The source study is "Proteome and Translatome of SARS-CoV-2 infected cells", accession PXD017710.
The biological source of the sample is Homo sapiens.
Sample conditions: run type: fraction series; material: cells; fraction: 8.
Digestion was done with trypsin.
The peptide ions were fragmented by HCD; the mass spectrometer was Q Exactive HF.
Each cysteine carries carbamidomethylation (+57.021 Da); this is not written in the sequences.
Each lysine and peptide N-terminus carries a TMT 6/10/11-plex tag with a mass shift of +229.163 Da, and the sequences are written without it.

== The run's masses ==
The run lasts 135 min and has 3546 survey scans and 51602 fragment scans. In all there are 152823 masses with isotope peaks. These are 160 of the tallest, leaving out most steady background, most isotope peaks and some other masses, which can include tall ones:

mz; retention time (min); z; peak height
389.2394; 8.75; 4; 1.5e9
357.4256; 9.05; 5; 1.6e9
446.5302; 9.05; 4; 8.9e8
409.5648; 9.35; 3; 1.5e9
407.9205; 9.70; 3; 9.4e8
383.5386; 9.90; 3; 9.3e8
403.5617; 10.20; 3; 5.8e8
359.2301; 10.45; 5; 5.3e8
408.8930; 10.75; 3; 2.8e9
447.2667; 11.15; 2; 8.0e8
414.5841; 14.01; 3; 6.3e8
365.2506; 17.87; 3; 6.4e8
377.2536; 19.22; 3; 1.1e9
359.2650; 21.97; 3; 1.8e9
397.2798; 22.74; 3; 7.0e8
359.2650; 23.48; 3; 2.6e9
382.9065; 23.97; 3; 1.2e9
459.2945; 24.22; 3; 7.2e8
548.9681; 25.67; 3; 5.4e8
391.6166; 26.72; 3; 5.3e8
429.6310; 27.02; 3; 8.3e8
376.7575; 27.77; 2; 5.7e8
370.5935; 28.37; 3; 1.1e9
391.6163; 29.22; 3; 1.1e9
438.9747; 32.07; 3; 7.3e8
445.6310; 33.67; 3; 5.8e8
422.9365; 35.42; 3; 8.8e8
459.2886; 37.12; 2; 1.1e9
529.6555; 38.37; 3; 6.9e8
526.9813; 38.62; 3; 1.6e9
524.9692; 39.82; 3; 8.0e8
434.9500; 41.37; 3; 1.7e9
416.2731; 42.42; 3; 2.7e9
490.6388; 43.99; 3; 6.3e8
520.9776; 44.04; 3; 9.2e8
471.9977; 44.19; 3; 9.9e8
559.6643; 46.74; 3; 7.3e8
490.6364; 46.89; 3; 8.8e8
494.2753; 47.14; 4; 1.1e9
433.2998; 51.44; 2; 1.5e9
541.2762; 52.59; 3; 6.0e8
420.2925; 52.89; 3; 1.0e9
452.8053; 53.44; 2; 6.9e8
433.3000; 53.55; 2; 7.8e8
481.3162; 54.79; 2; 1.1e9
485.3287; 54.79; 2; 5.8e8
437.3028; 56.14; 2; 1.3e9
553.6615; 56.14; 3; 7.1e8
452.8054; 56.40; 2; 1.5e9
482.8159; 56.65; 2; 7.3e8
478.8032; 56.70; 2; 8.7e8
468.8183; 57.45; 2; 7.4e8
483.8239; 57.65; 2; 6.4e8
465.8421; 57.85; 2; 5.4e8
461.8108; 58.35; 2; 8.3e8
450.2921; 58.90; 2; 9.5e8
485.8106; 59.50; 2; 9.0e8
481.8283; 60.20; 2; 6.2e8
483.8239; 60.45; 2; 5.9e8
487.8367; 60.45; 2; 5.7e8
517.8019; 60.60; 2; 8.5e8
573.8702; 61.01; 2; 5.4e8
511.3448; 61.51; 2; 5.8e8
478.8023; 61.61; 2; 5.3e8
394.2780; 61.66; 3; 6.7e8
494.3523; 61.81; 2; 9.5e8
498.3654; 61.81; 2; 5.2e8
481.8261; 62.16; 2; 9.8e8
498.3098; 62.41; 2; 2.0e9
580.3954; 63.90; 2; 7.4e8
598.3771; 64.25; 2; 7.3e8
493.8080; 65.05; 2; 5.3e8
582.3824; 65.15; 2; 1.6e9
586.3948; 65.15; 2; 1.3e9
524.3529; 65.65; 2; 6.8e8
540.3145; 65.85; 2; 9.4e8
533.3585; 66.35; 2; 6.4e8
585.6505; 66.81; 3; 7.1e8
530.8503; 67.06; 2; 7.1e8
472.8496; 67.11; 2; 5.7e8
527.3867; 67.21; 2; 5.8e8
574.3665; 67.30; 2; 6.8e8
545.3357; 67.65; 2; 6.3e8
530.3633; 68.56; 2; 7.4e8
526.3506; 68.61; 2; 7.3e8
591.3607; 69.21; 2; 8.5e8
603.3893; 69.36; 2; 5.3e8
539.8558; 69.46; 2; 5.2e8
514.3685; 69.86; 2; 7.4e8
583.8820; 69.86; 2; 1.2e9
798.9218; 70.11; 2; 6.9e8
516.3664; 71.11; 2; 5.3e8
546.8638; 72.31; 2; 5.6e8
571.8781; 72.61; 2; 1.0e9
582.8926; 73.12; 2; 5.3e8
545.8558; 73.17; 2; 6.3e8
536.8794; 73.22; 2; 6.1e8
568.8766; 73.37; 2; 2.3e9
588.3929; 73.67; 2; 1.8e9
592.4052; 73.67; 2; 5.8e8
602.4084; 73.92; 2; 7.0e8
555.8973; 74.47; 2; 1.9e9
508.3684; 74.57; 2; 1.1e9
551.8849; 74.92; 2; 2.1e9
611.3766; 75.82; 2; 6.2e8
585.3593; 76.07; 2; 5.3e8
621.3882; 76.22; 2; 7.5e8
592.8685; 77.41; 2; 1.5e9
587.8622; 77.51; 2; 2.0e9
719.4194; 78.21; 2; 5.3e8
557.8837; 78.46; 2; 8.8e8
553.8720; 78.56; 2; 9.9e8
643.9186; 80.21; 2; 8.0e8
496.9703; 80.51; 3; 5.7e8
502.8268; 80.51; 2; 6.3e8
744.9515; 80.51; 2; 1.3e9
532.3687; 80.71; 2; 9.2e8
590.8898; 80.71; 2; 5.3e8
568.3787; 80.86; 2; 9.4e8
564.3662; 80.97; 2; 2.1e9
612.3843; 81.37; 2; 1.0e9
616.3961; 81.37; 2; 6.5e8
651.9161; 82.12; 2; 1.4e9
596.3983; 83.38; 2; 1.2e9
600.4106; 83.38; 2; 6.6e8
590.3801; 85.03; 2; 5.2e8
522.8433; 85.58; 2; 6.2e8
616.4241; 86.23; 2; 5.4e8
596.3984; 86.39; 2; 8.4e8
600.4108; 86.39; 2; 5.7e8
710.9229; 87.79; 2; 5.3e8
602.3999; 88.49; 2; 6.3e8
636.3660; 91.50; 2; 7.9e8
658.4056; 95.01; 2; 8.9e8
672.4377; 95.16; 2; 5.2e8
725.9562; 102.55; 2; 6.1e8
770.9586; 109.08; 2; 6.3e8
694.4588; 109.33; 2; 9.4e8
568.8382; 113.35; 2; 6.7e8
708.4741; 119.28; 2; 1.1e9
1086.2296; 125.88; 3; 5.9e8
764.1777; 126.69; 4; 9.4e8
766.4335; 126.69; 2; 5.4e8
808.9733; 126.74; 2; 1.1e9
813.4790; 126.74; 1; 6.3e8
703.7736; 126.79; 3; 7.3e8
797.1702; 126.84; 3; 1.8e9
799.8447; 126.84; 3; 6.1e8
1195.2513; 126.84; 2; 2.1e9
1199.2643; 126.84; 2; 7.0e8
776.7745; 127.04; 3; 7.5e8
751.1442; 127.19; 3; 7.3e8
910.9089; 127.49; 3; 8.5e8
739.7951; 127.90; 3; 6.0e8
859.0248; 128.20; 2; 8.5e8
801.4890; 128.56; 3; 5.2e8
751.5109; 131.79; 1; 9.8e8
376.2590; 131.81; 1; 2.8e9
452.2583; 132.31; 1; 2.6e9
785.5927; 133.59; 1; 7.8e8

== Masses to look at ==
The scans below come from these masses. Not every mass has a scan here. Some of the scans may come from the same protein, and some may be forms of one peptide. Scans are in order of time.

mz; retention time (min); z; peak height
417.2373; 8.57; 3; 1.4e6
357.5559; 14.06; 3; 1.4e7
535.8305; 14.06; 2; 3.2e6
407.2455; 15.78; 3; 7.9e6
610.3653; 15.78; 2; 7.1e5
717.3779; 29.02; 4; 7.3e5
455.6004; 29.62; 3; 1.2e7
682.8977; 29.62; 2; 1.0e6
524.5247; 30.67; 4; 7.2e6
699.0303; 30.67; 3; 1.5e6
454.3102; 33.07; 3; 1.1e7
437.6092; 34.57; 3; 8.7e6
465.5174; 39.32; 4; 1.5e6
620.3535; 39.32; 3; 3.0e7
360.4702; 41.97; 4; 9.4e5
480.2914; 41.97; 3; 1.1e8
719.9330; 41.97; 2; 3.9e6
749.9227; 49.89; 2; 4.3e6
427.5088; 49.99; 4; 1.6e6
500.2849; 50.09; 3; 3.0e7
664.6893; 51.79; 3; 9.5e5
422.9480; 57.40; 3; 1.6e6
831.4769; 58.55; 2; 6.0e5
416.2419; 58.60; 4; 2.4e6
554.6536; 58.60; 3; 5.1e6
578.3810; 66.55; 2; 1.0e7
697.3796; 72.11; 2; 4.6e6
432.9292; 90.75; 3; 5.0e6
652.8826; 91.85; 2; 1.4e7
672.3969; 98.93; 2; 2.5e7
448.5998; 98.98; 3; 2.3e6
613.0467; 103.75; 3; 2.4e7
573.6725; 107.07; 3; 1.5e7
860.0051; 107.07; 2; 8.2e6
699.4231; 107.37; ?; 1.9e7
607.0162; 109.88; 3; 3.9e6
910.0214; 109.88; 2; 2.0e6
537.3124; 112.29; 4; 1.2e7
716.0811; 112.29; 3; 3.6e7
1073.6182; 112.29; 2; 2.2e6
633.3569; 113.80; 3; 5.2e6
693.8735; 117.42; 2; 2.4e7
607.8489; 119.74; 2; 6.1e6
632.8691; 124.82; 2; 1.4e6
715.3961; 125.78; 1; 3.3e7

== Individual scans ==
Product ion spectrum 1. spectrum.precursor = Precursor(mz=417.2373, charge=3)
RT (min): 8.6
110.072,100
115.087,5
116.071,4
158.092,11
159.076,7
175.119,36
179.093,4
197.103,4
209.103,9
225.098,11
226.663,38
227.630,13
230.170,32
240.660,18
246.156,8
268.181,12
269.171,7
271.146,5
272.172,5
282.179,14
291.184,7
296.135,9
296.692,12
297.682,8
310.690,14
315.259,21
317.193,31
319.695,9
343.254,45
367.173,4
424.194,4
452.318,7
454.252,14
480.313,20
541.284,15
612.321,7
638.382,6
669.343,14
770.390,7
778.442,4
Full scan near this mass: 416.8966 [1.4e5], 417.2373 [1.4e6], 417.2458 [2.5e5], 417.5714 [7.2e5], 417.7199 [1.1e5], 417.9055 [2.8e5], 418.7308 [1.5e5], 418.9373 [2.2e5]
Fragment assignments:
- 175.119: y1
- 246.156: y2
- 317.193: y3
- 454.252: y4
- 227.630: y4++
- 541.284: y5
- 271.146: y5++
- 612.321: y6
- 669.343: y7
- 770.390: y8
- 343.254: b1
- 480.313: b2
- 240.660: b2++
- 291.184: b3++
- 638.382: b4
- 319.695: b4++
- 158.092: y1-NH3
- 282.179: b3-H2O++
- 310.690: b4-H2O++
- 778.442: b6-H2O
- 315.259: a1
- 452.318: a2
- 159.076: internal TG
- 197.103: internal SH-CO
- 209.103: internal HA
- 225.098: internal SH
- 296.135: internal HTG
- 367.173: internal HTGA
- 110.072: imm. H
- 230.170: cleaved tag
Possible peptides:
- LHTGASHAAR | near certain

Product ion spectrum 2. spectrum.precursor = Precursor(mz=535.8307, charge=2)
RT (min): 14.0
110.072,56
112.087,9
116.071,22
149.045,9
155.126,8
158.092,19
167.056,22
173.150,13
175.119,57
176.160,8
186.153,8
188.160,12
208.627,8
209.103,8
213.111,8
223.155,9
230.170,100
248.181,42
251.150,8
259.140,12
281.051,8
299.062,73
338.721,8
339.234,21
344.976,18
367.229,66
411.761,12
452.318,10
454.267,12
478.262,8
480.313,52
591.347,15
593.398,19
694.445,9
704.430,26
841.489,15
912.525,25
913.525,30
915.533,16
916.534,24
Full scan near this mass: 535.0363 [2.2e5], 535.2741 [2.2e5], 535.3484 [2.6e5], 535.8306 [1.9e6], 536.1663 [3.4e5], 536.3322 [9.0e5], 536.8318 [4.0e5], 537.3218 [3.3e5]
Fragment assignments:
- 175.119: y1
- 478.262: y4
- 591.347: y5
- 704.430: y6
- 367.229: b1
- 480.313: b2
- 593.398: b3
- 694.445: b4
- 158.092: y1-NH3
- 259.140: y2-NH3
- 338.721: b4-H2O++
- 339.234: a1
- 452.318: a2
- 110.072: imm. H
- 112.087: imm. R-NH3
- 230.170: cleaved tag
Possible peptides:
- HIITTTR | near certain

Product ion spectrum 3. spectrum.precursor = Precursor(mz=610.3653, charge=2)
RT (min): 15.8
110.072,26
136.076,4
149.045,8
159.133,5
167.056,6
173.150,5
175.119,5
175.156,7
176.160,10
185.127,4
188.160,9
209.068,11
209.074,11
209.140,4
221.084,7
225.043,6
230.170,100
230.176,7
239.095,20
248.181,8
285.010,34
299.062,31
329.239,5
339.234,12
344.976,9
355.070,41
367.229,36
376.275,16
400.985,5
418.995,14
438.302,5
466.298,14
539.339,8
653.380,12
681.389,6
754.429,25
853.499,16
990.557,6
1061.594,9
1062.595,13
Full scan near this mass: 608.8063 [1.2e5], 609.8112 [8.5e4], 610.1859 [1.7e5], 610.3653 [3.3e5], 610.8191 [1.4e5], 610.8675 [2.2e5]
Fragment assignments:
- 376.275: y1
- 539.339: y2
- 653.380: y4
- 754.429: y5
- 853.499: y6
- 367.229: b1
- 466.298: b2
- 681.389: b5
- 339.234: a1
- 438.302: a2
- 110.072: imm. H
- 136.076: imm. Y
- 230.170: cleaved tag
Possible peptides:
- HVTGGYK | near certain

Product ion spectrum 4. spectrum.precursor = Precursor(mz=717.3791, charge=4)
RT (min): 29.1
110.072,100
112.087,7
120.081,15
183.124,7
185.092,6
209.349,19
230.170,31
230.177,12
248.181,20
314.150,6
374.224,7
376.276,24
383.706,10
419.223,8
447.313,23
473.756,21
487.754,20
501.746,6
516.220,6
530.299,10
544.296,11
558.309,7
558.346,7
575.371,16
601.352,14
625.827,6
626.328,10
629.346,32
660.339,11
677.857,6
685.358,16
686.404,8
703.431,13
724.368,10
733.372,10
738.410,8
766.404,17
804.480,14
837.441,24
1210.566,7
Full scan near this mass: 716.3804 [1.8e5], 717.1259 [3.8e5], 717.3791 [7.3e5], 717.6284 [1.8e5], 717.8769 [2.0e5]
Fragment assignments:
- 376.276: y1
- 447.313: y2
- 575.371: y3
- 703.431: y4
- 804.480: y5
- 374.224: b2
- 558.309: b4
- 629.346: b5
- 766.404: b6
- 383.706: b6++
- 837.441: b7
- 419.223: b7++
- 487.754: b8++
- 544.296: b9++
- 625.827: b10++
- 733.372: b12++
- 558.346: y3-NH3
- 686.404: y4-NH3
- 660.339: b11-H2O++
- 724.368: b12-H2O++
- 601.352: a5
- 738.410: a6
- 185.092: internal PS
- 516.220: internal YSQH
- 110.072: imm. H
- 120.081: imm. F
- 230.170: cleaved tag
- 626.328: b10++ isotope
Possible peptides:
- SGPSAHAHLYSQHPSFQTQQAK picked at isotope +1 | near certain

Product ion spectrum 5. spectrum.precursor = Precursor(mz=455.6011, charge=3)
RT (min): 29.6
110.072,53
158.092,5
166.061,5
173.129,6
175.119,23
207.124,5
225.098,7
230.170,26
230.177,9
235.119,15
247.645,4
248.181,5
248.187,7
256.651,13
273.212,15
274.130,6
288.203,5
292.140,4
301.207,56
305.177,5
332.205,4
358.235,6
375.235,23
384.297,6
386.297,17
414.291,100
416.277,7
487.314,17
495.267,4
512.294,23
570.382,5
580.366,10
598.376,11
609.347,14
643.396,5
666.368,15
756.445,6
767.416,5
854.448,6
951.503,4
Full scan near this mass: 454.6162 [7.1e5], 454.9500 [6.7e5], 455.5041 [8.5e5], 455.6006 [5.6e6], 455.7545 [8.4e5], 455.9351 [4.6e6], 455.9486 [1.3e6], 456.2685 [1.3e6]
Fragment assignments:
- 175.119: y1
- 288.203: y2
- 375.235: y3
- 512.294: y4
- 256.651: y4++
- 609.347: y5
- 305.177: y5++
- 666.368: y6
- 767.416: y7
- 854.448: y8
- 951.503: y9
- 301.207: b1
- 414.291: b2
- 598.376: b4
- 756.445: b6
- 158.092: y1-NH3
- 495.267: y4-NH3
- 247.645: y4-H2O++
- 580.366: b4-H2O
- 273.212: a1
- 386.297: a2
- 570.382: a4
- 207.124: internal PH-CO
- 225.098: internal HS
- 235.119: internal PH
- 292.140: internal GPH
- 110.072: imm. H
- 230.170: cleaved tag
Possible peptides:
- ALPSTGPHSLR | near certain

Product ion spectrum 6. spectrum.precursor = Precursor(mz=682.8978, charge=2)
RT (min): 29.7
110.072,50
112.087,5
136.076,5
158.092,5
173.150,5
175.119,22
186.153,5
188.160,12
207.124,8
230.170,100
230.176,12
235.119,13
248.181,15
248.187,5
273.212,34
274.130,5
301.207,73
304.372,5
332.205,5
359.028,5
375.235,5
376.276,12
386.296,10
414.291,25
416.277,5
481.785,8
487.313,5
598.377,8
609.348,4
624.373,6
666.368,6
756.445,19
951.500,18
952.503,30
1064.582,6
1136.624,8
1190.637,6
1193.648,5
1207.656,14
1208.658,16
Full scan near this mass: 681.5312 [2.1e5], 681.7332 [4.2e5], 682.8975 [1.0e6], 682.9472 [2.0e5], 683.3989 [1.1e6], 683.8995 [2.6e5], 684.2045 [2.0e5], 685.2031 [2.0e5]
Same neutral mass as scan 5, in a different charge state and at about the same time. The peaks in common include scan 5's b2, b4, b6, y1, y3, y5, y6 and y9.
Fragment assignments:
- 175.119: y1
- 375.235: y3
- 609.348: y5
- 666.368: y6
- 951.500: y9
- 1064.582: y10
- 301.207: b1
- 414.291: b2
- 598.377: b4
- 756.445: b6
- 158.092: y1-NH3
- 273.212: a1
- 386.296: a2
- 207.124: internal PH-CO
- 235.119: internal PH
- 110.072: imm. H
- 112.087: imm. R-NH3
- 230.170: cleaved tag
Possible peptides:
- ALPSTGPHSLR | near certain

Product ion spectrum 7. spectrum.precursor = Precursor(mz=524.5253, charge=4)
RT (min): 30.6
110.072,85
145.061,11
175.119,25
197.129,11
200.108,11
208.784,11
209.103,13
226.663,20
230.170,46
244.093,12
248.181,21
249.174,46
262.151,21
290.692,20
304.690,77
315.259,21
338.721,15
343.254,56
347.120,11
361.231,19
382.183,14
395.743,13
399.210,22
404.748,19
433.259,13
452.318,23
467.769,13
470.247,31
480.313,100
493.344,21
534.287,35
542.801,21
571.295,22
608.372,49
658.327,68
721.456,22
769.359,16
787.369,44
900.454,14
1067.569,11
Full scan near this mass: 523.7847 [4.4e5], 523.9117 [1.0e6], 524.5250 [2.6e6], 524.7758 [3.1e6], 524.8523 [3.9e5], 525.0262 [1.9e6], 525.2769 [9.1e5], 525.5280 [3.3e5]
Fragment assignments:
- 175.119: y1
- 262.151: y2
- 399.210: y3
- 200.108: y3++
- 470.247: y4
- 571.295: y5
- 658.327: y6
- 787.369: y7
- 900.454: y8
- 343.254: b1
- 480.313: b2
- 608.372: b3
- 304.690: b3++
- 721.456: b4
- 361.231: b4++
- 404.748: b5++
- 433.259: b6++
- 1067.569: b8
- 534.287: b8++
- 382.183: y3-NH3
- 769.359: y7-H2O
- 395.743: b5-H2O++
- 467.769: b7-H2O++
- 315.259: a1
- 452.318: a2
- 145.061: internal SG
- 209.103: internal AH
- 244.093: internal DQ
- 347.120: internal SGSD
- 110.072: imm. H
- 230.170: cleaved tag
Possible peptides:
- LHQLSGSDQLESTAHSR | near certain

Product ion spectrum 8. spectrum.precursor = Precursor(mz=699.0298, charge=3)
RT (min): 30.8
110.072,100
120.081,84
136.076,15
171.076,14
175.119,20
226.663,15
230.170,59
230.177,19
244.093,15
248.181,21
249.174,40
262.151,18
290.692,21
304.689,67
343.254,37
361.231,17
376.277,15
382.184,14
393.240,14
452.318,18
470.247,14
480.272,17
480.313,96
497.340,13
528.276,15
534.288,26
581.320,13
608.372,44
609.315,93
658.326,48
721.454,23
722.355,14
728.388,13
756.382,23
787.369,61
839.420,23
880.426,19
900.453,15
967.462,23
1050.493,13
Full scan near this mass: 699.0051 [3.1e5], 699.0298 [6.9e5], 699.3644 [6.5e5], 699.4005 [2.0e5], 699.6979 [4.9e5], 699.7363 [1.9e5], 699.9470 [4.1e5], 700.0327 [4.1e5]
The same neutral mass as scan 7, at another charge and at about the same time. The peaks in common include that scan's b4++, b8++, y1, y2, y4, y6, y7 and y8.
Fragment assignments:
- 175.119: y1
- 262.151: y2
- 470.247: y4
- 658.326: y6
- 787.369: y7
- 900.453: y8
- 343.254: b1
- 480.313: b2
- 608.372: b3
- 304.689: b3++
- 721.454: b4
- 361.231: b4++
- 534.288: b8++
- 382.184: y3-NH3
- 452.318: a2
- 244.093: internal DQ
- 110.072: imm. H
- 230.170: cleaved tag
Possible peptides:
- LHQLSGSDQLESTAHSR | near certain

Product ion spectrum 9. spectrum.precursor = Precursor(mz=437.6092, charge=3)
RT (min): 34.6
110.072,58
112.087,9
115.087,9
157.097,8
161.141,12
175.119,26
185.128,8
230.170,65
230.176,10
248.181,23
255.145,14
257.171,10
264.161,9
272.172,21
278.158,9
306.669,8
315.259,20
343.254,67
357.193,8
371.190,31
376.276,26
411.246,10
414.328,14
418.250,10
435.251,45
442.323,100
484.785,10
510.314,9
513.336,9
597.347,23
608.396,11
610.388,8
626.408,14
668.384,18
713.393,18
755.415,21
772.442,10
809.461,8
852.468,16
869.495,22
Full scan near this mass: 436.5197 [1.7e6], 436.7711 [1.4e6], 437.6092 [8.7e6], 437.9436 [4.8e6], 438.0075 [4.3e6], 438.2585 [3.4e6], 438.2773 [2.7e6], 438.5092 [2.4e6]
Fragment assignments:
- 175.119: y1
- 272.172: y2
- 772.442: y7
- 869.495: y8
- 435.251: y8++
- 484.785: y9++
- 343.254: b1
- 442.323: b2
- 626.408: b4
- 255.145: y2-NH3
- 411.246: y3-NH3
- 510.314: y4-NH3
- 597.347: y5-NH3
- 668.384: y6-NH3
- 755.415: y7-NH3
- 852.468: y8-NH3
- 608.396: b4-H2O
- 315.259: a1
- 414.328: a2
- 112.087: imm. R-NH3
- 230.170: cleaved tag
Possible peptides:
- LVPSASVRPR | near certain

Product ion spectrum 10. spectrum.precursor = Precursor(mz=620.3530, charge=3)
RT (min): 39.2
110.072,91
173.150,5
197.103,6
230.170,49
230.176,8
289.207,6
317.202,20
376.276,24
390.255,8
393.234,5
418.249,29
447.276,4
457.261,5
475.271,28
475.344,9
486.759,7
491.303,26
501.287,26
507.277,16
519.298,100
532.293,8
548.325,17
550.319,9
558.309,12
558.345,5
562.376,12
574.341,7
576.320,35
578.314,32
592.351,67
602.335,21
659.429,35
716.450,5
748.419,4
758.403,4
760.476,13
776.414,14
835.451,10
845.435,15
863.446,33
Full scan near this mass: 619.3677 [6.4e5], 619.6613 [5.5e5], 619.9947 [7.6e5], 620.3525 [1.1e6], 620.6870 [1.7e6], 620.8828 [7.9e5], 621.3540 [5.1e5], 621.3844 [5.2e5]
Fragment assignments:
- 376.276: y1
- 475.344: y2
- 562.376: y3
- 659.429: y4
- 760.476: y5
- 393.234: b1
- 507.277: b2
- 578.314: b3
- 776.414: b5
- 863.446: b6
- 758.403: b5-H2O
- 845.435: b6-H2O
- 550.319: a3
- 748.419: a5
- 835.451: a6
- 110.072: imm. H
- 230.170: cleaved tag
Possible peptides:
- YNAPTSHVTPSVK | near certain

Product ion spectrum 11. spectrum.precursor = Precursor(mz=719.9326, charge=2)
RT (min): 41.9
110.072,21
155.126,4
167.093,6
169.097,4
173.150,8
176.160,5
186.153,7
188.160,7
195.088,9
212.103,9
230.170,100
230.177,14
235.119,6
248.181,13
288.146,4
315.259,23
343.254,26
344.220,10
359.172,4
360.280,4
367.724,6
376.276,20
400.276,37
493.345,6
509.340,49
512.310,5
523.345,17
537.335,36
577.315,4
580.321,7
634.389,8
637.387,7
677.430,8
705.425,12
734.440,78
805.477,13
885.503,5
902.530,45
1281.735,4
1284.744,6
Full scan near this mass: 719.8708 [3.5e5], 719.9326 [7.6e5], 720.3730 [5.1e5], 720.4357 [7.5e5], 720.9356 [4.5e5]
Fragment assignments:
- 376.276: y1
- 523.345: y2
- 637.387: y3
- 734.440: y4
- 367.724: y4++
- 805.477: y5
- 902.530: y6
- 343.254: b1
- 400.276: b2
- 537.335: b3
- 634.389: b4
- 705.425: b5
- 885.503: y6-NH3
- 315.259: a1
- 509.340: a3
- 677.430: a5
- 167.093: internal GH-CO
- 169.097: internal PA
- 195.088: internal GH
- 212.103: internal PN
- 235.119: internal HP
- 359.172: internal PNF
- 110.072: imm. H
- 230.170: cleaved tag
Possible peptides:
- IGHPAPNFK | near certain

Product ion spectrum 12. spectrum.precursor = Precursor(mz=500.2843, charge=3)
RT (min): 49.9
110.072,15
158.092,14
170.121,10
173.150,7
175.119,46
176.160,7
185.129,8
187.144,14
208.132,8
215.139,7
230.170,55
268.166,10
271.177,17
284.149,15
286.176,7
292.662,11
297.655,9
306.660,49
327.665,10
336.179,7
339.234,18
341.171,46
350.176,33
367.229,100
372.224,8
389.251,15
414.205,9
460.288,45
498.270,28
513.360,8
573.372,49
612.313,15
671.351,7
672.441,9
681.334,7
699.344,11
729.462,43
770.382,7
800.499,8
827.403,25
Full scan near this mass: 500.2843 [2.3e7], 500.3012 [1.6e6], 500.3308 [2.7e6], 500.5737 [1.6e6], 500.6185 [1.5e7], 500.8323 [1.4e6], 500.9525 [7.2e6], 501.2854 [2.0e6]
Fragment assignments:
- 175.119: y1
- 389.251: y3
- 460.288: y4
- 573.372: y5
- 672.441: y6
- 729.462: y7
- 800.499: y8
- 367.229: b1
- 498.270: b2
- 612.313: b3
- 306.660: b3++
- 699.344: b4
- 350.176: b4++
- 770.382: b5
- 827.403: b6
- 414.205: b6++
- 158.092: y1-NH3
- 271.177: y2-NH3
- 372.224: y3-NH3
- 297.655: b3-H2O++
- 681.334: b4-H2O
- 341.171: b4-H2O++
- 339.234: a1
- 671.351: a4
- 185.129: internal LA
- 187.144: internal TL-CO
- 215.139: internal TL
- 268.166: internal LAT-H2O
- 286.176: internal LAT
- 110.072: imm. H
- 230.170: cleaved tag
Possible peptides:
- HMNSAGVLATLR | near certain

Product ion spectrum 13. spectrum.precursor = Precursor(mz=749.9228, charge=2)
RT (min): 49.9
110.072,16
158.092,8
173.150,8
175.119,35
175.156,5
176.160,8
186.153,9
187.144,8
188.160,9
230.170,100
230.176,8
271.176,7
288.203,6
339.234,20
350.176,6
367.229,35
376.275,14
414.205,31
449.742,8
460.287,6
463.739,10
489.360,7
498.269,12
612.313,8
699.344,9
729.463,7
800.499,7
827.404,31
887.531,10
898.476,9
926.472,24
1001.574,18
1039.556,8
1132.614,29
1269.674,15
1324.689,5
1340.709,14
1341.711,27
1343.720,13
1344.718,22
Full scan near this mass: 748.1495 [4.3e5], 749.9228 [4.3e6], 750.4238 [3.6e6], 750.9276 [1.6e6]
Same neutral mass as scan 12, in a different charge state and at about the same time. The peaks in common include scan 12's b3, b4, b6, b6++, y1, y4, y7 and y8.
Fragment assignments:
- 175.119: y1
- 288.203: y2
- 460.287: y4
- 729.463: y7
- 800.499: y8
- 887.531: y9
- 1001.574: y10
- 1132.614: y11
- 367.229: b1
- 498.269: b2
- 612.313: b3
- 699.344: b4
- 827.404: b6
- 414.205: b6++
- 926.472: b7
- 463.739: b7++
- 1039.556: b8
- 158.092: y1-NH3
- 271.176: y2-NH3
- 339.234: a1
- 898.476: a7
- 110.072: imm. H
- 230.170: cleaved tag
Possible peptides:
- HMNSAGVLATLR | near certain

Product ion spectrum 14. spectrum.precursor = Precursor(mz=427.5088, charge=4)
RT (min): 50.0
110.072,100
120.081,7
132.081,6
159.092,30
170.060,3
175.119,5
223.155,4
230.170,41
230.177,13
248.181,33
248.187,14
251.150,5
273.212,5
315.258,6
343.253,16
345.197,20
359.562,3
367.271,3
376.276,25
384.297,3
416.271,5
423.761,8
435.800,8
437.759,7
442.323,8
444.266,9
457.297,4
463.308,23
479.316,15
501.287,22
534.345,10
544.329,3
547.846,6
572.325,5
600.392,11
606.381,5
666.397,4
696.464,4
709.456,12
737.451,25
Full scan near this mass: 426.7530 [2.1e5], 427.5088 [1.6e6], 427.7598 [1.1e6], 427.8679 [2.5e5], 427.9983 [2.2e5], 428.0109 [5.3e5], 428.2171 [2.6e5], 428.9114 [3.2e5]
Fragment assignments:
- 376.276: y1
- 463.308: y2
- 534.345: y3
- 343.253: b1
- 442.323: b2
- 600.392: b4
- 737.451: b5
- 437.759: b6++
- 223.155: y2-H2O++
- 315.258: a1
- 709.456: a5
- 251.150: internal HL
- 110.072: imm. H
- 159.092: imm. W
- 230.170: cleaved tag
Possible peptides:
- LVTGHHLWASK | near certain

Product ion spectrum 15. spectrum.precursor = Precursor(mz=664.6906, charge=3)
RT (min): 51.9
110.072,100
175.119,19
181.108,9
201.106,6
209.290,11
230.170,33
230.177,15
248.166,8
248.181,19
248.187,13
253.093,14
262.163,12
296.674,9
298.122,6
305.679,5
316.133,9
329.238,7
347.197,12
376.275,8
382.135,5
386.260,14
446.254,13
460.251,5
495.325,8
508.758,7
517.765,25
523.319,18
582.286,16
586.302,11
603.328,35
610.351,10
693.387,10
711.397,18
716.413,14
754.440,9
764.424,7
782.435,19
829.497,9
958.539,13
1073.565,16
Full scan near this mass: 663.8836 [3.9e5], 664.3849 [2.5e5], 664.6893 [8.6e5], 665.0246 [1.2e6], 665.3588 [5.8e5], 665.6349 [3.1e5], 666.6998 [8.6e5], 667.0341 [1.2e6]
Fragment assignments:
- 175.119: y1
- 603.328: y5
- 716.413: y6
- 829.497: y7
- 958.539: y8
- 1073.565: y9
- 329.238: b1
- 386.260: b2
- 523.319: b3
- 262.163: b3++
- 610.351: b4
- 305.679: b4++
- 711.397: b5
- 782.435: b6
- 460.251: b7++
- 517.765: b8++
- 582.286: b9++
- 586.302: y5-NH3
- 296.674: b4-H2O++
- 693.387: b5-H2O
- 347.197: b5-H2O++
- 764.424: b6-H2O
- 508.758: b8-H2O++
- 495.325: a3
- 754.440: a6
- 253.093: internal HD
- 298.122: internal PMS-H2O
- 316.133: internal PMS
- 382.135: internal HDE
- 110.072: imm. H
- 230.170: cleaved tag
Possible peptides:
- VGHSTAHDEIIPMSIR | near certain

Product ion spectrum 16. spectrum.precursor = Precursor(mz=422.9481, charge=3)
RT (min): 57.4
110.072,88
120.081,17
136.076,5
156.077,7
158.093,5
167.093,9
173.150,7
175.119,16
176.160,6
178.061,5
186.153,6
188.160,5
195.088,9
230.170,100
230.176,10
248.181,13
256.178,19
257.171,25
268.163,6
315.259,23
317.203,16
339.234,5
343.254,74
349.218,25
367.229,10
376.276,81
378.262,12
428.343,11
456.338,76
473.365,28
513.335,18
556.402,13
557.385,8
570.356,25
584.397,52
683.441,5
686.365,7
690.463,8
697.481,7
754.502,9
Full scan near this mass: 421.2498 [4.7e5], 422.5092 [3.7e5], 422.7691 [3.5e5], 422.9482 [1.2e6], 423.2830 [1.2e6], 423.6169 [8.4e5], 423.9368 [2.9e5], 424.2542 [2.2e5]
Fragment assignments:
- 376.276: y1
- 513.335: y2
- 257.171: y2++
- 570.356: y3
- 683.441: y4
- 343.254: b1
- 456.338: b2
- 584.397: b3
- 697.481: b4
- 754.502: b5
- 315.259: a1
- 428.343: a2
- 556.402: a3
- 167.093: internal GH-CO
- 195.088: internal GH
- 110.072: imm. H
- 230.170: cleaved tag
Possible peptides:
- LLQLGHK | near certain

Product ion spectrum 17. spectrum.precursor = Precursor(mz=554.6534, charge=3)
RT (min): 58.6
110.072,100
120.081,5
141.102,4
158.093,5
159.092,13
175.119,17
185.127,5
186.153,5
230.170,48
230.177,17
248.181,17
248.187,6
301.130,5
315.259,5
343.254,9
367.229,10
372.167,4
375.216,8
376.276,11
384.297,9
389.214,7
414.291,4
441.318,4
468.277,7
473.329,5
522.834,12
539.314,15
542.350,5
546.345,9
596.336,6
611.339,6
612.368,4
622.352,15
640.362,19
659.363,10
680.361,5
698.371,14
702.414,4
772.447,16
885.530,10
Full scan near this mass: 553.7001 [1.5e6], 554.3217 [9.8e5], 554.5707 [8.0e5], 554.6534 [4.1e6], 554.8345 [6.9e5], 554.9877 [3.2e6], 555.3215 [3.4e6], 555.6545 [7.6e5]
Fragment assignments:
- 175.119: y1
- 659.363: y5
- 772.447: y6
- 885.530: y7
- 375.216: y9+++
- 367.229: b1
- 468.277: b2
- 539.314: b3
- 640.362: b4
- 389.214: b5++
- 158.093: y1-NH3
- 622.352: b4-H2O
- 612.368: a4
- 185.127: internal AL
- 301.130: internal NW
- 372.167: internal NWA
- 110.072: imm. H
- 159.092: imm. W
- 230.170: cleaved tag
Possible peptides:
- HTATHLLNWALR | near certain

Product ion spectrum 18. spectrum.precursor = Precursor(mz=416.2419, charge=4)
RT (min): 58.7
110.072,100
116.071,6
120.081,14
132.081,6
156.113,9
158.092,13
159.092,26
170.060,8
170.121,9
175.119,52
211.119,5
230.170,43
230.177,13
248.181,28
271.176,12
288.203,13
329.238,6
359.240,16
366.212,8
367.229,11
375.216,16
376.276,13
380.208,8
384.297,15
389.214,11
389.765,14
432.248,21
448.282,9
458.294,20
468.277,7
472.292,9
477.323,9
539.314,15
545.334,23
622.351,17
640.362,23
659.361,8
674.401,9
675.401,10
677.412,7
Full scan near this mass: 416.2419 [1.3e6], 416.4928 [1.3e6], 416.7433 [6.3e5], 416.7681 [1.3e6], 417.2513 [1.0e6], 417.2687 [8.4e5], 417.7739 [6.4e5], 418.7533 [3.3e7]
The same neutral mass as scan 17, in a different charge state and at about the same time. Shared peaks include scan 17's b1, b2, b3, b4, b5++, y1, y5 and y9+++.
Fragment assignments:
- 175.119: y1
- 288.203: y2
- 359.240: y3
- 659.361: y5
- 375.216: y9+++
- 367.229: b1
- 468.277: b2
- 539.314: b3
- 640.362: b4
- 389.214: b5++
- 158.092: y1-NH3
- 271.176: y2-NH3
- 622.351: b4-H2O
- 380.208: b5-H2O++
- 110.072: imm. H
- 159.092: imm. W
- 230.170: cleaved tag
Possible peptides:
- HTATHLLNWALR | near certain

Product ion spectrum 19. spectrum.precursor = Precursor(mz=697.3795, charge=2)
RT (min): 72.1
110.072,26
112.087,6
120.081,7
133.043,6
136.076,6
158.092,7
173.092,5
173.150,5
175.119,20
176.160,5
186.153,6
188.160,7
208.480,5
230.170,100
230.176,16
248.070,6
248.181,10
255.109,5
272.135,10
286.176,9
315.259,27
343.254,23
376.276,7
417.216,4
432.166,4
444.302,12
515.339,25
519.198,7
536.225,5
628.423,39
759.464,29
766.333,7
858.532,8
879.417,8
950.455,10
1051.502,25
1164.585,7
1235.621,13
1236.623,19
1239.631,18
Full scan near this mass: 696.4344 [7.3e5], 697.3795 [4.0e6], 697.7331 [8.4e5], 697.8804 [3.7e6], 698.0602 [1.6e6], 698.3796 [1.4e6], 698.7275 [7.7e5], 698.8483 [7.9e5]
Fragment assignments:
- 175.119: y1
- 536.225: y4
- 766.333: y6
- 879.417: y7
- 950.455: y8
- 1051.502: y9
- 343.254: b1
- 444.302: b2
- 515.339: b3
- 628.423: b4
- 759.464: b5
- 858.532: b6
- 158.092: y1-NH3
- 272.135: y2-NH3
- 432.166: y3-NH3
- 519.198: y4-NH3
- 315.259: a1
- 173.092: internal TA
- 248.070: internal SC
- 286.176: internal TAL
- 417.216: internal TALM
- 112.087: imm. R-NH3
- 133.043: imm. C(cam)
- 230.170: cleaved tag
Possible peptides:
- ITALMVSCNR | near certain

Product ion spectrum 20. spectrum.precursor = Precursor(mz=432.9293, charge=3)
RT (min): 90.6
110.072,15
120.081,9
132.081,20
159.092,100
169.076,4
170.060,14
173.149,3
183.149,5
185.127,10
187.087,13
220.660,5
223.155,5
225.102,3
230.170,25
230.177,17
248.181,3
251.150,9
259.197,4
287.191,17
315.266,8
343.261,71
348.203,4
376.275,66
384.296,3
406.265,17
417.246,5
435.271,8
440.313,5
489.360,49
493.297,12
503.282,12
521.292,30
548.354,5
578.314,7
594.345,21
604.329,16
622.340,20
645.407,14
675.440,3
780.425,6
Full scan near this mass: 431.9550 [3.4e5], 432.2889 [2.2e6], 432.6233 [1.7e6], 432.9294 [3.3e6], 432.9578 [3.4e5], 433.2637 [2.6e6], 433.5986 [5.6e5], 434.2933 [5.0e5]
Fragment assignments:
- 376.275: y1
- 489.360: y2
- 675.440: y3
- 287.191: b1
- 521.292: b3
- 622.340: b4
- 503.282: b3-H2O
- 604.329: b4-H2O
- 259.197: a1
- 406.265: a2
- 493.297: a3
- 594.345: a4
- 120.081: imm. F
- 159.092: imm. W
- 230.170: cleaved tag
Possible peptides:
- GFSTWLK | near certain

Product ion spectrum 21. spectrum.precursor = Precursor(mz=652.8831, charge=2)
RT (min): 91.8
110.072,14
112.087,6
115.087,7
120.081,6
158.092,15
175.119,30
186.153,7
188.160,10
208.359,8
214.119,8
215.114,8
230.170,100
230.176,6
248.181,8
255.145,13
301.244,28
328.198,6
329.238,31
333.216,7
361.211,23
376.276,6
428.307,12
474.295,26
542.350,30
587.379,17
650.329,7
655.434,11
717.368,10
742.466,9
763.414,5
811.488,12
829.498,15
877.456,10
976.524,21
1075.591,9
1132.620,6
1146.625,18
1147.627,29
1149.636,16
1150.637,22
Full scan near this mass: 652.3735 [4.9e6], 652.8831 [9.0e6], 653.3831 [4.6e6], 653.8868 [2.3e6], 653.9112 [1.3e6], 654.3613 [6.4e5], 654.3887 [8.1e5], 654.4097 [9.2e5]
Fragment assignments:
- 175.119: y1
- 650.329: y6
- 763.414: y7
- 877.456: y8
- 976.524: y9
- 329.238: b1
- 428.307: b2
- 542.350: b3
- 655.434: b4
- 742.466: b5
- 829.498: b6
- 158.092: y1-NH3
- 215.114: y2-NH3
- 328.198: y3-NH3
- 811.488: b6-H2O
- 301.244: a1
- 112.087: imm. R-NH3
- 230.170: cleaved tag
Possible peptides:
- VVNISSMLGR | near certain

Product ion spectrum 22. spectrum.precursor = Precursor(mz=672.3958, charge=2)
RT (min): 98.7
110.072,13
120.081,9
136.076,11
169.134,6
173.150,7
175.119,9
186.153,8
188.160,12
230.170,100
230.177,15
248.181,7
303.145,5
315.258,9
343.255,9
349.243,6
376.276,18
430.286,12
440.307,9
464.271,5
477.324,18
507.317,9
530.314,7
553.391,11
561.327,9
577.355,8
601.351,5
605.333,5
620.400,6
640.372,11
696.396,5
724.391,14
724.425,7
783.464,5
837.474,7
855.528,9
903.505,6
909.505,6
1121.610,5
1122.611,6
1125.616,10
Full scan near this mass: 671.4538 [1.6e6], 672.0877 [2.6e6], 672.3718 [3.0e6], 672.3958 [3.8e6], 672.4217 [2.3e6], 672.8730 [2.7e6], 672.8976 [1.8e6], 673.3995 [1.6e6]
Fragment assignments:
- 376.276: y1
- 507.317: y2
- 620.400: y3
- 783.464: y4
- 343.255: b1
- 430.286: b2
- 561.327: b3
- 724.391: b4
- 837.474: b5
- 315.258: a1
- 696.396: a4
- 136.076: imm. Y
- 230.170: cleaved tag
Possible peptides:
- LSMYLMK | near certain

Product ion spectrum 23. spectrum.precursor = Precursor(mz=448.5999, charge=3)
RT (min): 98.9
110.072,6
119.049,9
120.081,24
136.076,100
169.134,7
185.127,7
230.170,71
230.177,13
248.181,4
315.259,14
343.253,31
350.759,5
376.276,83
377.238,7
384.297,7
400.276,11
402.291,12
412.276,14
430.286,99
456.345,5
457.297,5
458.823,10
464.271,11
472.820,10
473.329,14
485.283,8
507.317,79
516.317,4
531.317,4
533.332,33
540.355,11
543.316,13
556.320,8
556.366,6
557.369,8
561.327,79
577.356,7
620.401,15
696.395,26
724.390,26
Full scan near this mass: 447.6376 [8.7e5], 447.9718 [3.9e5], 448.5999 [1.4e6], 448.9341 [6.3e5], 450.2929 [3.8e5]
Same neutral mass as scan 22, at another charge and at about the same time. The peaks in common include scan 22's b1, b2, b3, b4, y1, y2 and y3.
Fragment assignments:
- 376.276: y1
- 507.317: y2
- 620.401: y3
- 343.253: b1
- 430.286: b2
- 561.327: b3
- 724.390: b4
- 412.276: b2-H2O
- 543.316: b3-H2O
- 315.259: a1
- 402.291: a2
- 533.332: a3
- 696.395: a4
- 136.076: imm. Y
- 230.170: cleaved tag
Possible peptides:
- LSMYLMK | near certain

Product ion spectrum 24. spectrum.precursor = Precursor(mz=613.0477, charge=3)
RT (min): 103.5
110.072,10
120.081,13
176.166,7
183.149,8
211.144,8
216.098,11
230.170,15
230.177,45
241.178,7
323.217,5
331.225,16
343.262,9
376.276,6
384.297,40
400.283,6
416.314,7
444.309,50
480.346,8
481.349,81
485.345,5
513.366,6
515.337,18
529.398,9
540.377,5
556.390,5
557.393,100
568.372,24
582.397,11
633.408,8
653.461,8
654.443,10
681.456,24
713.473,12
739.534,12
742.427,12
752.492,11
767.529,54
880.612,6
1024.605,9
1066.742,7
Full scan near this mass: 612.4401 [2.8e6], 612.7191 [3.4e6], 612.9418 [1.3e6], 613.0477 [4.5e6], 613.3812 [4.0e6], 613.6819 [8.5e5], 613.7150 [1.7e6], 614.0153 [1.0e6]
Fragment assignments:
- 331.225: y2
- 444.309: y3
- 557.393: y4
- 654.443: y5
- 767.529: y6
- 120.081: imm. F
- 230.170: cleaved tag
Possible peptides:
- M(ox)TKSFLPLIRR picked at isotope +1 | toss-up

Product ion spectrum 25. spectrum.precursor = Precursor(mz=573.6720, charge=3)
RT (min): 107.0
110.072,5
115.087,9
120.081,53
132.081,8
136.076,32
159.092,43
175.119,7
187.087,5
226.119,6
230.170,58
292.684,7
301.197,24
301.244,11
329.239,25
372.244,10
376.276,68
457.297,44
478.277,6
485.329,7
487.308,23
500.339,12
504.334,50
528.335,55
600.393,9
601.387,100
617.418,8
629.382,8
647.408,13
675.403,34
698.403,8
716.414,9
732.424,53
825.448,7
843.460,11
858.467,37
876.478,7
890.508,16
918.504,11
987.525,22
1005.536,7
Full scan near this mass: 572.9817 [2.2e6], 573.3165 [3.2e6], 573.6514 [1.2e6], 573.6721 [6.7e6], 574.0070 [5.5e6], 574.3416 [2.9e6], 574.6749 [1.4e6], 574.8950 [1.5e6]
Fragment assignments:
- 376.276: y1
- 504.334: y2
- 601.387: y3
- 301.197: y3++
- 329.239: b1
- 457.297: b2
- 528.335: b3
- 675.403: b4
- 732.424: b5
- 918.504: b6
- 1005.536: b7
- 487.308: y2-NH3
- 292.684: y3-NH3++
- 987.525: b7-H2O
- 301.244: a1
- 500.339: a3
- 647.408: a4
- 890.508: a6
- 226.119: internal PQ
- 120.081: imm. F
- 159.092: imm. W
- 230.170: cleaved tag
Possible peptides:
- VQAFGWSLPQK | near certain

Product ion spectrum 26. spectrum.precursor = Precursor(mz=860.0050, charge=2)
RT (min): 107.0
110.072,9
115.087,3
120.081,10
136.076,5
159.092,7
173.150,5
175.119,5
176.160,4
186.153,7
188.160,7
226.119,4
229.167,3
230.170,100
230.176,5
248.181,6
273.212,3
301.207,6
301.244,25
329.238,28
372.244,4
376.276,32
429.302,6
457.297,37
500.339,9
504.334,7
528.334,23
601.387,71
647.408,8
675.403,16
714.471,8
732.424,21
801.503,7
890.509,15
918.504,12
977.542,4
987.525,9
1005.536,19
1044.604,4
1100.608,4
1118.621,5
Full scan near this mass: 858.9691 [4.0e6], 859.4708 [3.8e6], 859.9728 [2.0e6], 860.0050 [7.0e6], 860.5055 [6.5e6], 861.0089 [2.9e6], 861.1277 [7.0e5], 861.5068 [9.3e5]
Same neutral mass as scan 25, at another charge and at about the same time. The peaks in common include scan 25's b3, b4, b5, b6, b7, y1, y2 and y3.
Fragment assignments:
- 376.276: y1
- 504.334: y2
- 601.387: y3
- 714.471: y4
- 801.503: y5
- 1044.604: y7
- 329.238: b1
- 457.297: b2
- 528.334: b3
- 675.403: b4
- 732.424: b5
- 918.504: b6
- 1005.536: b7
- 1118.621: b8
- 987.525: b7-H2O
- 1100.608: b8-H2O
- 301.244: a1
- 429.302: a2
- 500.339: a3
- 647.408: a4
- 890.509: a6
- 977.542: a7
- 226.119: internal PQ
- 120.081: imm. F
- 159.092: imm. W
- 230.170: cleaved tag
Possible peptides:
- VQAFGWSLPQK | near certain

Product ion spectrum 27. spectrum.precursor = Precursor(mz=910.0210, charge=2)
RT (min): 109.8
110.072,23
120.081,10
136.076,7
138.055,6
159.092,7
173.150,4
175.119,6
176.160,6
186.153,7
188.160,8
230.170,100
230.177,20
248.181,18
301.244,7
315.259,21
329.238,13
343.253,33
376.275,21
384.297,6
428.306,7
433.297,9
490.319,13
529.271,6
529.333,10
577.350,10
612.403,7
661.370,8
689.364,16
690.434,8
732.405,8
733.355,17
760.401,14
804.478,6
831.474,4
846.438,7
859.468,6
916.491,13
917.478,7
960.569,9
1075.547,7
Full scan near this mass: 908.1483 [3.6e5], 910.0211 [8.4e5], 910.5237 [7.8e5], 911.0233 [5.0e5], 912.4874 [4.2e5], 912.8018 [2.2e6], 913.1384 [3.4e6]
Fragment assignments:
- 376.275: y1
- 433.297: y2
- 490.319: y3
- 577.350: y4
- 690.434: y5
- 804.478: y6
- 960.569: y8
- 343.253: b1
- 529.333: b2
- 689.364: b3
- 760.401: b4
- 859.468: b5
- 916.491: b6
- 315.259: a1
- 661.370: a3
- 732.405: a4
- 831.474: a5
- 159.092: imm. W
- 230.170: cleaved tag
Possible peptides:
- LWCAVGVNLSGGK | near certain

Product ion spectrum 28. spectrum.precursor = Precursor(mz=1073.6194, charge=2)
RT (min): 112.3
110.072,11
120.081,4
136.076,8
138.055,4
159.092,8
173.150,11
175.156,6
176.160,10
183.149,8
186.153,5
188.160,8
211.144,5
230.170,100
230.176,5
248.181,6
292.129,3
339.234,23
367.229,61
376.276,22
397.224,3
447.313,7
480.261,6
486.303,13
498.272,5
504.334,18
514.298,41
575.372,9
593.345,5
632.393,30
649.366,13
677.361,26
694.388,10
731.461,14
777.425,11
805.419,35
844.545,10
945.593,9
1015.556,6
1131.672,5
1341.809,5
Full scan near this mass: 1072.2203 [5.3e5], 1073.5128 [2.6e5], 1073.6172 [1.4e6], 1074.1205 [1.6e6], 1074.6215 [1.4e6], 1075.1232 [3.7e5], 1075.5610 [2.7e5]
Fragment assignments:
- 376.276: y1
- 447.313: y2
- 504.334: y3
- 575.372: y4
- 632.393: y5
- 731.461: y6
- 844.545: y7
- 945.593: y8
- 1131.672: y9
- 1341.809: y11
- 367.229: b1
- 514.298: b2
- 677.361: b3
- 805.419: b4
- 1015.556: b6
- 777.425: b11-H2O++
- 339.234: a1
- 486.303: a2
- 649.366: a3
- 183.149: internal PI-CO
- 211.144: internal PI
- 292.129: internal YQ
- 397.224: internal PIW
- 498.272: internal PIWT
- 110.072: imm. H
- 120.081: imm. F
- 136.076: imm. Y
- 159.092: imm. W
- 230.170: cleaved tag
Possible peptides:
- HFYQPIWTLVGAGAK | near certain

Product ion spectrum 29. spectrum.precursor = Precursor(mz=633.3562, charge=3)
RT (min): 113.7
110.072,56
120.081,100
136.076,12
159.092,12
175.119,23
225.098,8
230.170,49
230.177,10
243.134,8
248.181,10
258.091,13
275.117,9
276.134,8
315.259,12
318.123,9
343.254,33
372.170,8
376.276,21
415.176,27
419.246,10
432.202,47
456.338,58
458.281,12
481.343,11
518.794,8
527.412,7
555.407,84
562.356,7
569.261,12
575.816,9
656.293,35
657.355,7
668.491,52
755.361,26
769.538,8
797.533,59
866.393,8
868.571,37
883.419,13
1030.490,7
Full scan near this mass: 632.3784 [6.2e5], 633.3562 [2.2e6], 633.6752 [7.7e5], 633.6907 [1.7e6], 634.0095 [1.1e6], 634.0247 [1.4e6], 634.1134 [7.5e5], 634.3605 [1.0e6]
Fragment assignments:
- 175.119: y1
- 432.202: y3
- 569.261: y4
- 656.293: y5
- 755.361: y6
- 883.419: y7
- 1030.490: y8
- 343.254: b1
- 456.338: b2
- 555.407: b3
- 668.491: b4
- 797.533: b5
- 868.571: b6
- 318.123: y2-NH3
- 415.176: y3-NH3
- 866.393: y7-NH3
- 315.259: a1
- 527.412: a3
- 769.538: a5
- 225.098: internal SH
- 243.134: internal LE
- 258.091: internal PC
- 276.134: internal FQ
- 110.072: imm. H
- 120.081: imm. F
- 230.170: cleaved tag
Possible peptides:
- LLVLEAFQVSHPCR | near certain

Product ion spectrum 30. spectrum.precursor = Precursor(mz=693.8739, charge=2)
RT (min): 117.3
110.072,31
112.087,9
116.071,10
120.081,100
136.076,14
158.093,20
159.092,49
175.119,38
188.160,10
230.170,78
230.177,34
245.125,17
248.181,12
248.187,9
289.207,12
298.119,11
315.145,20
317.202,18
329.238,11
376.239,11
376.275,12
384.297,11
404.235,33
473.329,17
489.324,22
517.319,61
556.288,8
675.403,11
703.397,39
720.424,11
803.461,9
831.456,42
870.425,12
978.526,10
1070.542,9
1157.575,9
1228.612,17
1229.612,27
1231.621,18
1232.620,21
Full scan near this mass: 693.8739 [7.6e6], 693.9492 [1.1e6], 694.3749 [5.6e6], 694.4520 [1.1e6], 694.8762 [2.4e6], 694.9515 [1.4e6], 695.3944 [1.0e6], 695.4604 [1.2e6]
Fragment assignments:
- 175.119: y1
- 556.288: y4
- 870.425: y6
- 1070.542: y8
- 317.202: b1
- 404.235: b2
- 517.319: b3
- 703.397: b4
- 831.456: b5
- 978.526: b6
- 158.093: y1-NH3
- 245.125: y2-NH3
- 289.207: a1
- 376.239: a2
- 489.324: a3
- 675.403: a4
- 803.461: a5
- 315.145: internal WQ
- 112.087: imm. R-NH3
- 120.081: imm. F
- 159.092: imm. W
- 230.170: cleaved tag
Possible peptides:
- SSIWQFFSR | near certain

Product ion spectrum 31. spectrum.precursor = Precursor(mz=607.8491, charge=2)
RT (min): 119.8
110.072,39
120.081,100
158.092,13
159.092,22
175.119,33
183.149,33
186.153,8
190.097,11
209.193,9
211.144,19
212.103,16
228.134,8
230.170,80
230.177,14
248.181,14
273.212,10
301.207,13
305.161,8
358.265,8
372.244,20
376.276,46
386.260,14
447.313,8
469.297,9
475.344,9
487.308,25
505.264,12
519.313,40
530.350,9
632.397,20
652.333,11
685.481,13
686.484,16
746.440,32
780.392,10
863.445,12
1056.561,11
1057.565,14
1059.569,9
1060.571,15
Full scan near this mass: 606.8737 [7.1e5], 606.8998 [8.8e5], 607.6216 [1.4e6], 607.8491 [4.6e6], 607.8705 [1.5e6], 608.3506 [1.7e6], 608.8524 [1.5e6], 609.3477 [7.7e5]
Fragment assignments:
- 175.119: y1
- 301.207: b1
- 372.244: b2
- 519.313: b3
- 632.397: b4
- 746.440: b5
- 158.092: y1-NH3
- 305.161: y2-NH3
- 273.212: a1
- 120.081: imm. F
- 230.170: cleaved tag
Possible peptides:
- AAFLNFFR | near certain

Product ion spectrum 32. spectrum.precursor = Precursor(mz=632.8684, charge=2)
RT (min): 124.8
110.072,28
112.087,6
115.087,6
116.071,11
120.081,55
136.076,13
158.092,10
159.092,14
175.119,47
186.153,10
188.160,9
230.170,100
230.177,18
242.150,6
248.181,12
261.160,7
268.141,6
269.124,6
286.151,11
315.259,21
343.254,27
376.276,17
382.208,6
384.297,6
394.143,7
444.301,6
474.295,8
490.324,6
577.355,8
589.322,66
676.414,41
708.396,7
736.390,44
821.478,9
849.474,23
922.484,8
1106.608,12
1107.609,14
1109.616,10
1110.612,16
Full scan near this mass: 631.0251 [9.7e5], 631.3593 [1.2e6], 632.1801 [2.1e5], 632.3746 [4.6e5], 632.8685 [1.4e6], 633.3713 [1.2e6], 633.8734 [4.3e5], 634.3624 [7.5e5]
Fragment assignments:
- 175.119: y1
- 676.414: y5
- 922.484: y7
- 343.254: b1
- 474.295: b2
- 589.322: b3
- 736.390: b4
- 849.474: b5
- 158.092: y1-NH3
- 286.151: y2-NH3
- 315.259: a1
- 708.396: a4
- 821.478: a5
- 242.150: internal LQ
- 261.160: internal FL
- 394.143: internal MDF
- 112.087: imm. R-NH3
- 120.081: imm. F
- 230.170: cleaved tag
Possible peptides:
- LMDFLLQR | near certain

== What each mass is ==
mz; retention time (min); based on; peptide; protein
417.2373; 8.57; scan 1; LHTGASHAAR; SQOR
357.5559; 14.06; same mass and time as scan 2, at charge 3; HIITTTR; BPNT1
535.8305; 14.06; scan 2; HIITTTR; BPNT1
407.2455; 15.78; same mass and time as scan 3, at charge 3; HVTGGYK; SNX30
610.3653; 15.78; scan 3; HVTGGYK; SNX30
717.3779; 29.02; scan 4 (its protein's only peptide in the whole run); SGPSAHAHLYSQHPSFQTQQAK picked at isotope +1; ZNF687 (rests on one peptide)
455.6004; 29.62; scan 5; ALPSTGPHSLR; SNX30
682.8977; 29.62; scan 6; ALPSTGPHSLR; SNX30
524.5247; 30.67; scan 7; LHQLSGSDQLESTAHSR; SPAG9
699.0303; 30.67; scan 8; LHQLSGSDQLESTAHSR; SPAG9
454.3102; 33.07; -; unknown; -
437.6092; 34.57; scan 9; LVPSASVRPR; AARS2
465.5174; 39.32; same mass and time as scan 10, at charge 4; YNAPTSHVTPSVK; SPAG9
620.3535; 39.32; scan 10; YNAPTSHVTPSVK; SPAG9
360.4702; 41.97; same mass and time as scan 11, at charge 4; IGHPAPNFK; PRDX1
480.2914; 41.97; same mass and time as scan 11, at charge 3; IGHPAPNFK; PRDX1
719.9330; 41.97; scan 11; IGHPAPNFK; PRDX1
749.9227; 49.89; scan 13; HMNSAGVLATLR; BPNT1
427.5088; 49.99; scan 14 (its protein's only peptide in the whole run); LVTGHHLWASK; CDK5RAP2 (rests on one peptide)
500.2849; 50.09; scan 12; HMNSAGVLATLR; BPNT1
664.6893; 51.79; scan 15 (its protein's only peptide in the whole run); VGHSTAHDEIIPMSIR; MLEC (rests on one peptide)
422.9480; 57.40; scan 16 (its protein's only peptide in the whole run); LLQLGHK; PHLPP1 (rests on one peptide)
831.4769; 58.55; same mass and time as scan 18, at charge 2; HTATHLLNWALR; AARS2
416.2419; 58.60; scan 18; HTATHLLNWALR; AARS2
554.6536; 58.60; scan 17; HTATHLLNWALR; AARS2
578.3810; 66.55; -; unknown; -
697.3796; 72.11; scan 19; ITALMVSCNR; SPAG9
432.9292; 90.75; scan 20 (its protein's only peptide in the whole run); GFSTWLK; MSN (rests on one peptide)
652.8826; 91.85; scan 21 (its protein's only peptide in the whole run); VVNISSMLGR; BDH1 (rests on one peptide)
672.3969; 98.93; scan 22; LSMYLMK; SQOR
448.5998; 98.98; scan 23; LSMYLMK; SQOR
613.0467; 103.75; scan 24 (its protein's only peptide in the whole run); M(ox)TKSFLPLIRR picked at isotope +1 (only a guess); BDH1, if the peptide is right (rests on one peptide)
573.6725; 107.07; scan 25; VQAFGWSLPQK; SPAG9
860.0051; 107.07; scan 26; VQAFGWSLPQK; SPAG9
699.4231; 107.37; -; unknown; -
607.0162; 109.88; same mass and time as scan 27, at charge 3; LWCAVGVNLSGGK; SPAG9
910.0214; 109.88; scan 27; LWCAVGVNLSGGK; SPAG9
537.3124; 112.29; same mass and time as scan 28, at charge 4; HFYQPIWTLVGAGAK; SQOR
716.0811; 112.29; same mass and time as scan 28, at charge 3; HFYQPIWTLVGAGAK; SQOR
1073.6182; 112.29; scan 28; HFYQPIWTLVGAGAK; SQOR
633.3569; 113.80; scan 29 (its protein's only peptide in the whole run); LLVLEAFQVSHPCR; GSTZ1 (rests on one peptide)
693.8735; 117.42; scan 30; SSIWQFFSR; SPAG9
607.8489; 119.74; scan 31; AAFLNFFR; AARS2
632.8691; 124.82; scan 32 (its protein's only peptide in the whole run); LMDFLLQR; RMC1 (rests on one peptide)
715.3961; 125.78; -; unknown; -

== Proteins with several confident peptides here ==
- Scans 1, 22, 23 and 28: 3 peptides of Sulfide:quinone oxidoreductase, mitochondrial (SQOR, Q9Y6N5). These scans cover residues 32-41, 80-94 and 412-418 of its 450 residues.
- Scans 2, 12 and 13: 2 peptides of 3'(2'),5'-bisphosphate nucleotidase 1 (BPNT1, O95861). These scans cover residues 190-196 and 278-289 of its 308 residues.
- Scans 3, 5 and 6: 2 peptides of Sorting nexin-30 (SNX30, Q5VWJ9). These scans cover residues 8-18 and 228-234 of its 437 residues.
- Scans 7, 8, 10, 19, 25, 26, 27 and 30: 6 peptides of C-Jun-amino-terminal kinase-interacting protein 4 (SPAG9, O60271). These scans cover residues 179-195, 550-558, 578-590, 643-653, 687-699 and 1148-1157 of its 1321 residues.
- Scans 9, 17, 18 and 31: 3 peptides of Alanine--tRNA ligase, mitochondrial (AARS2, Q5JTZ9). These scans cover residues 44-51, 58-67 and 632-643 of its 985 residues.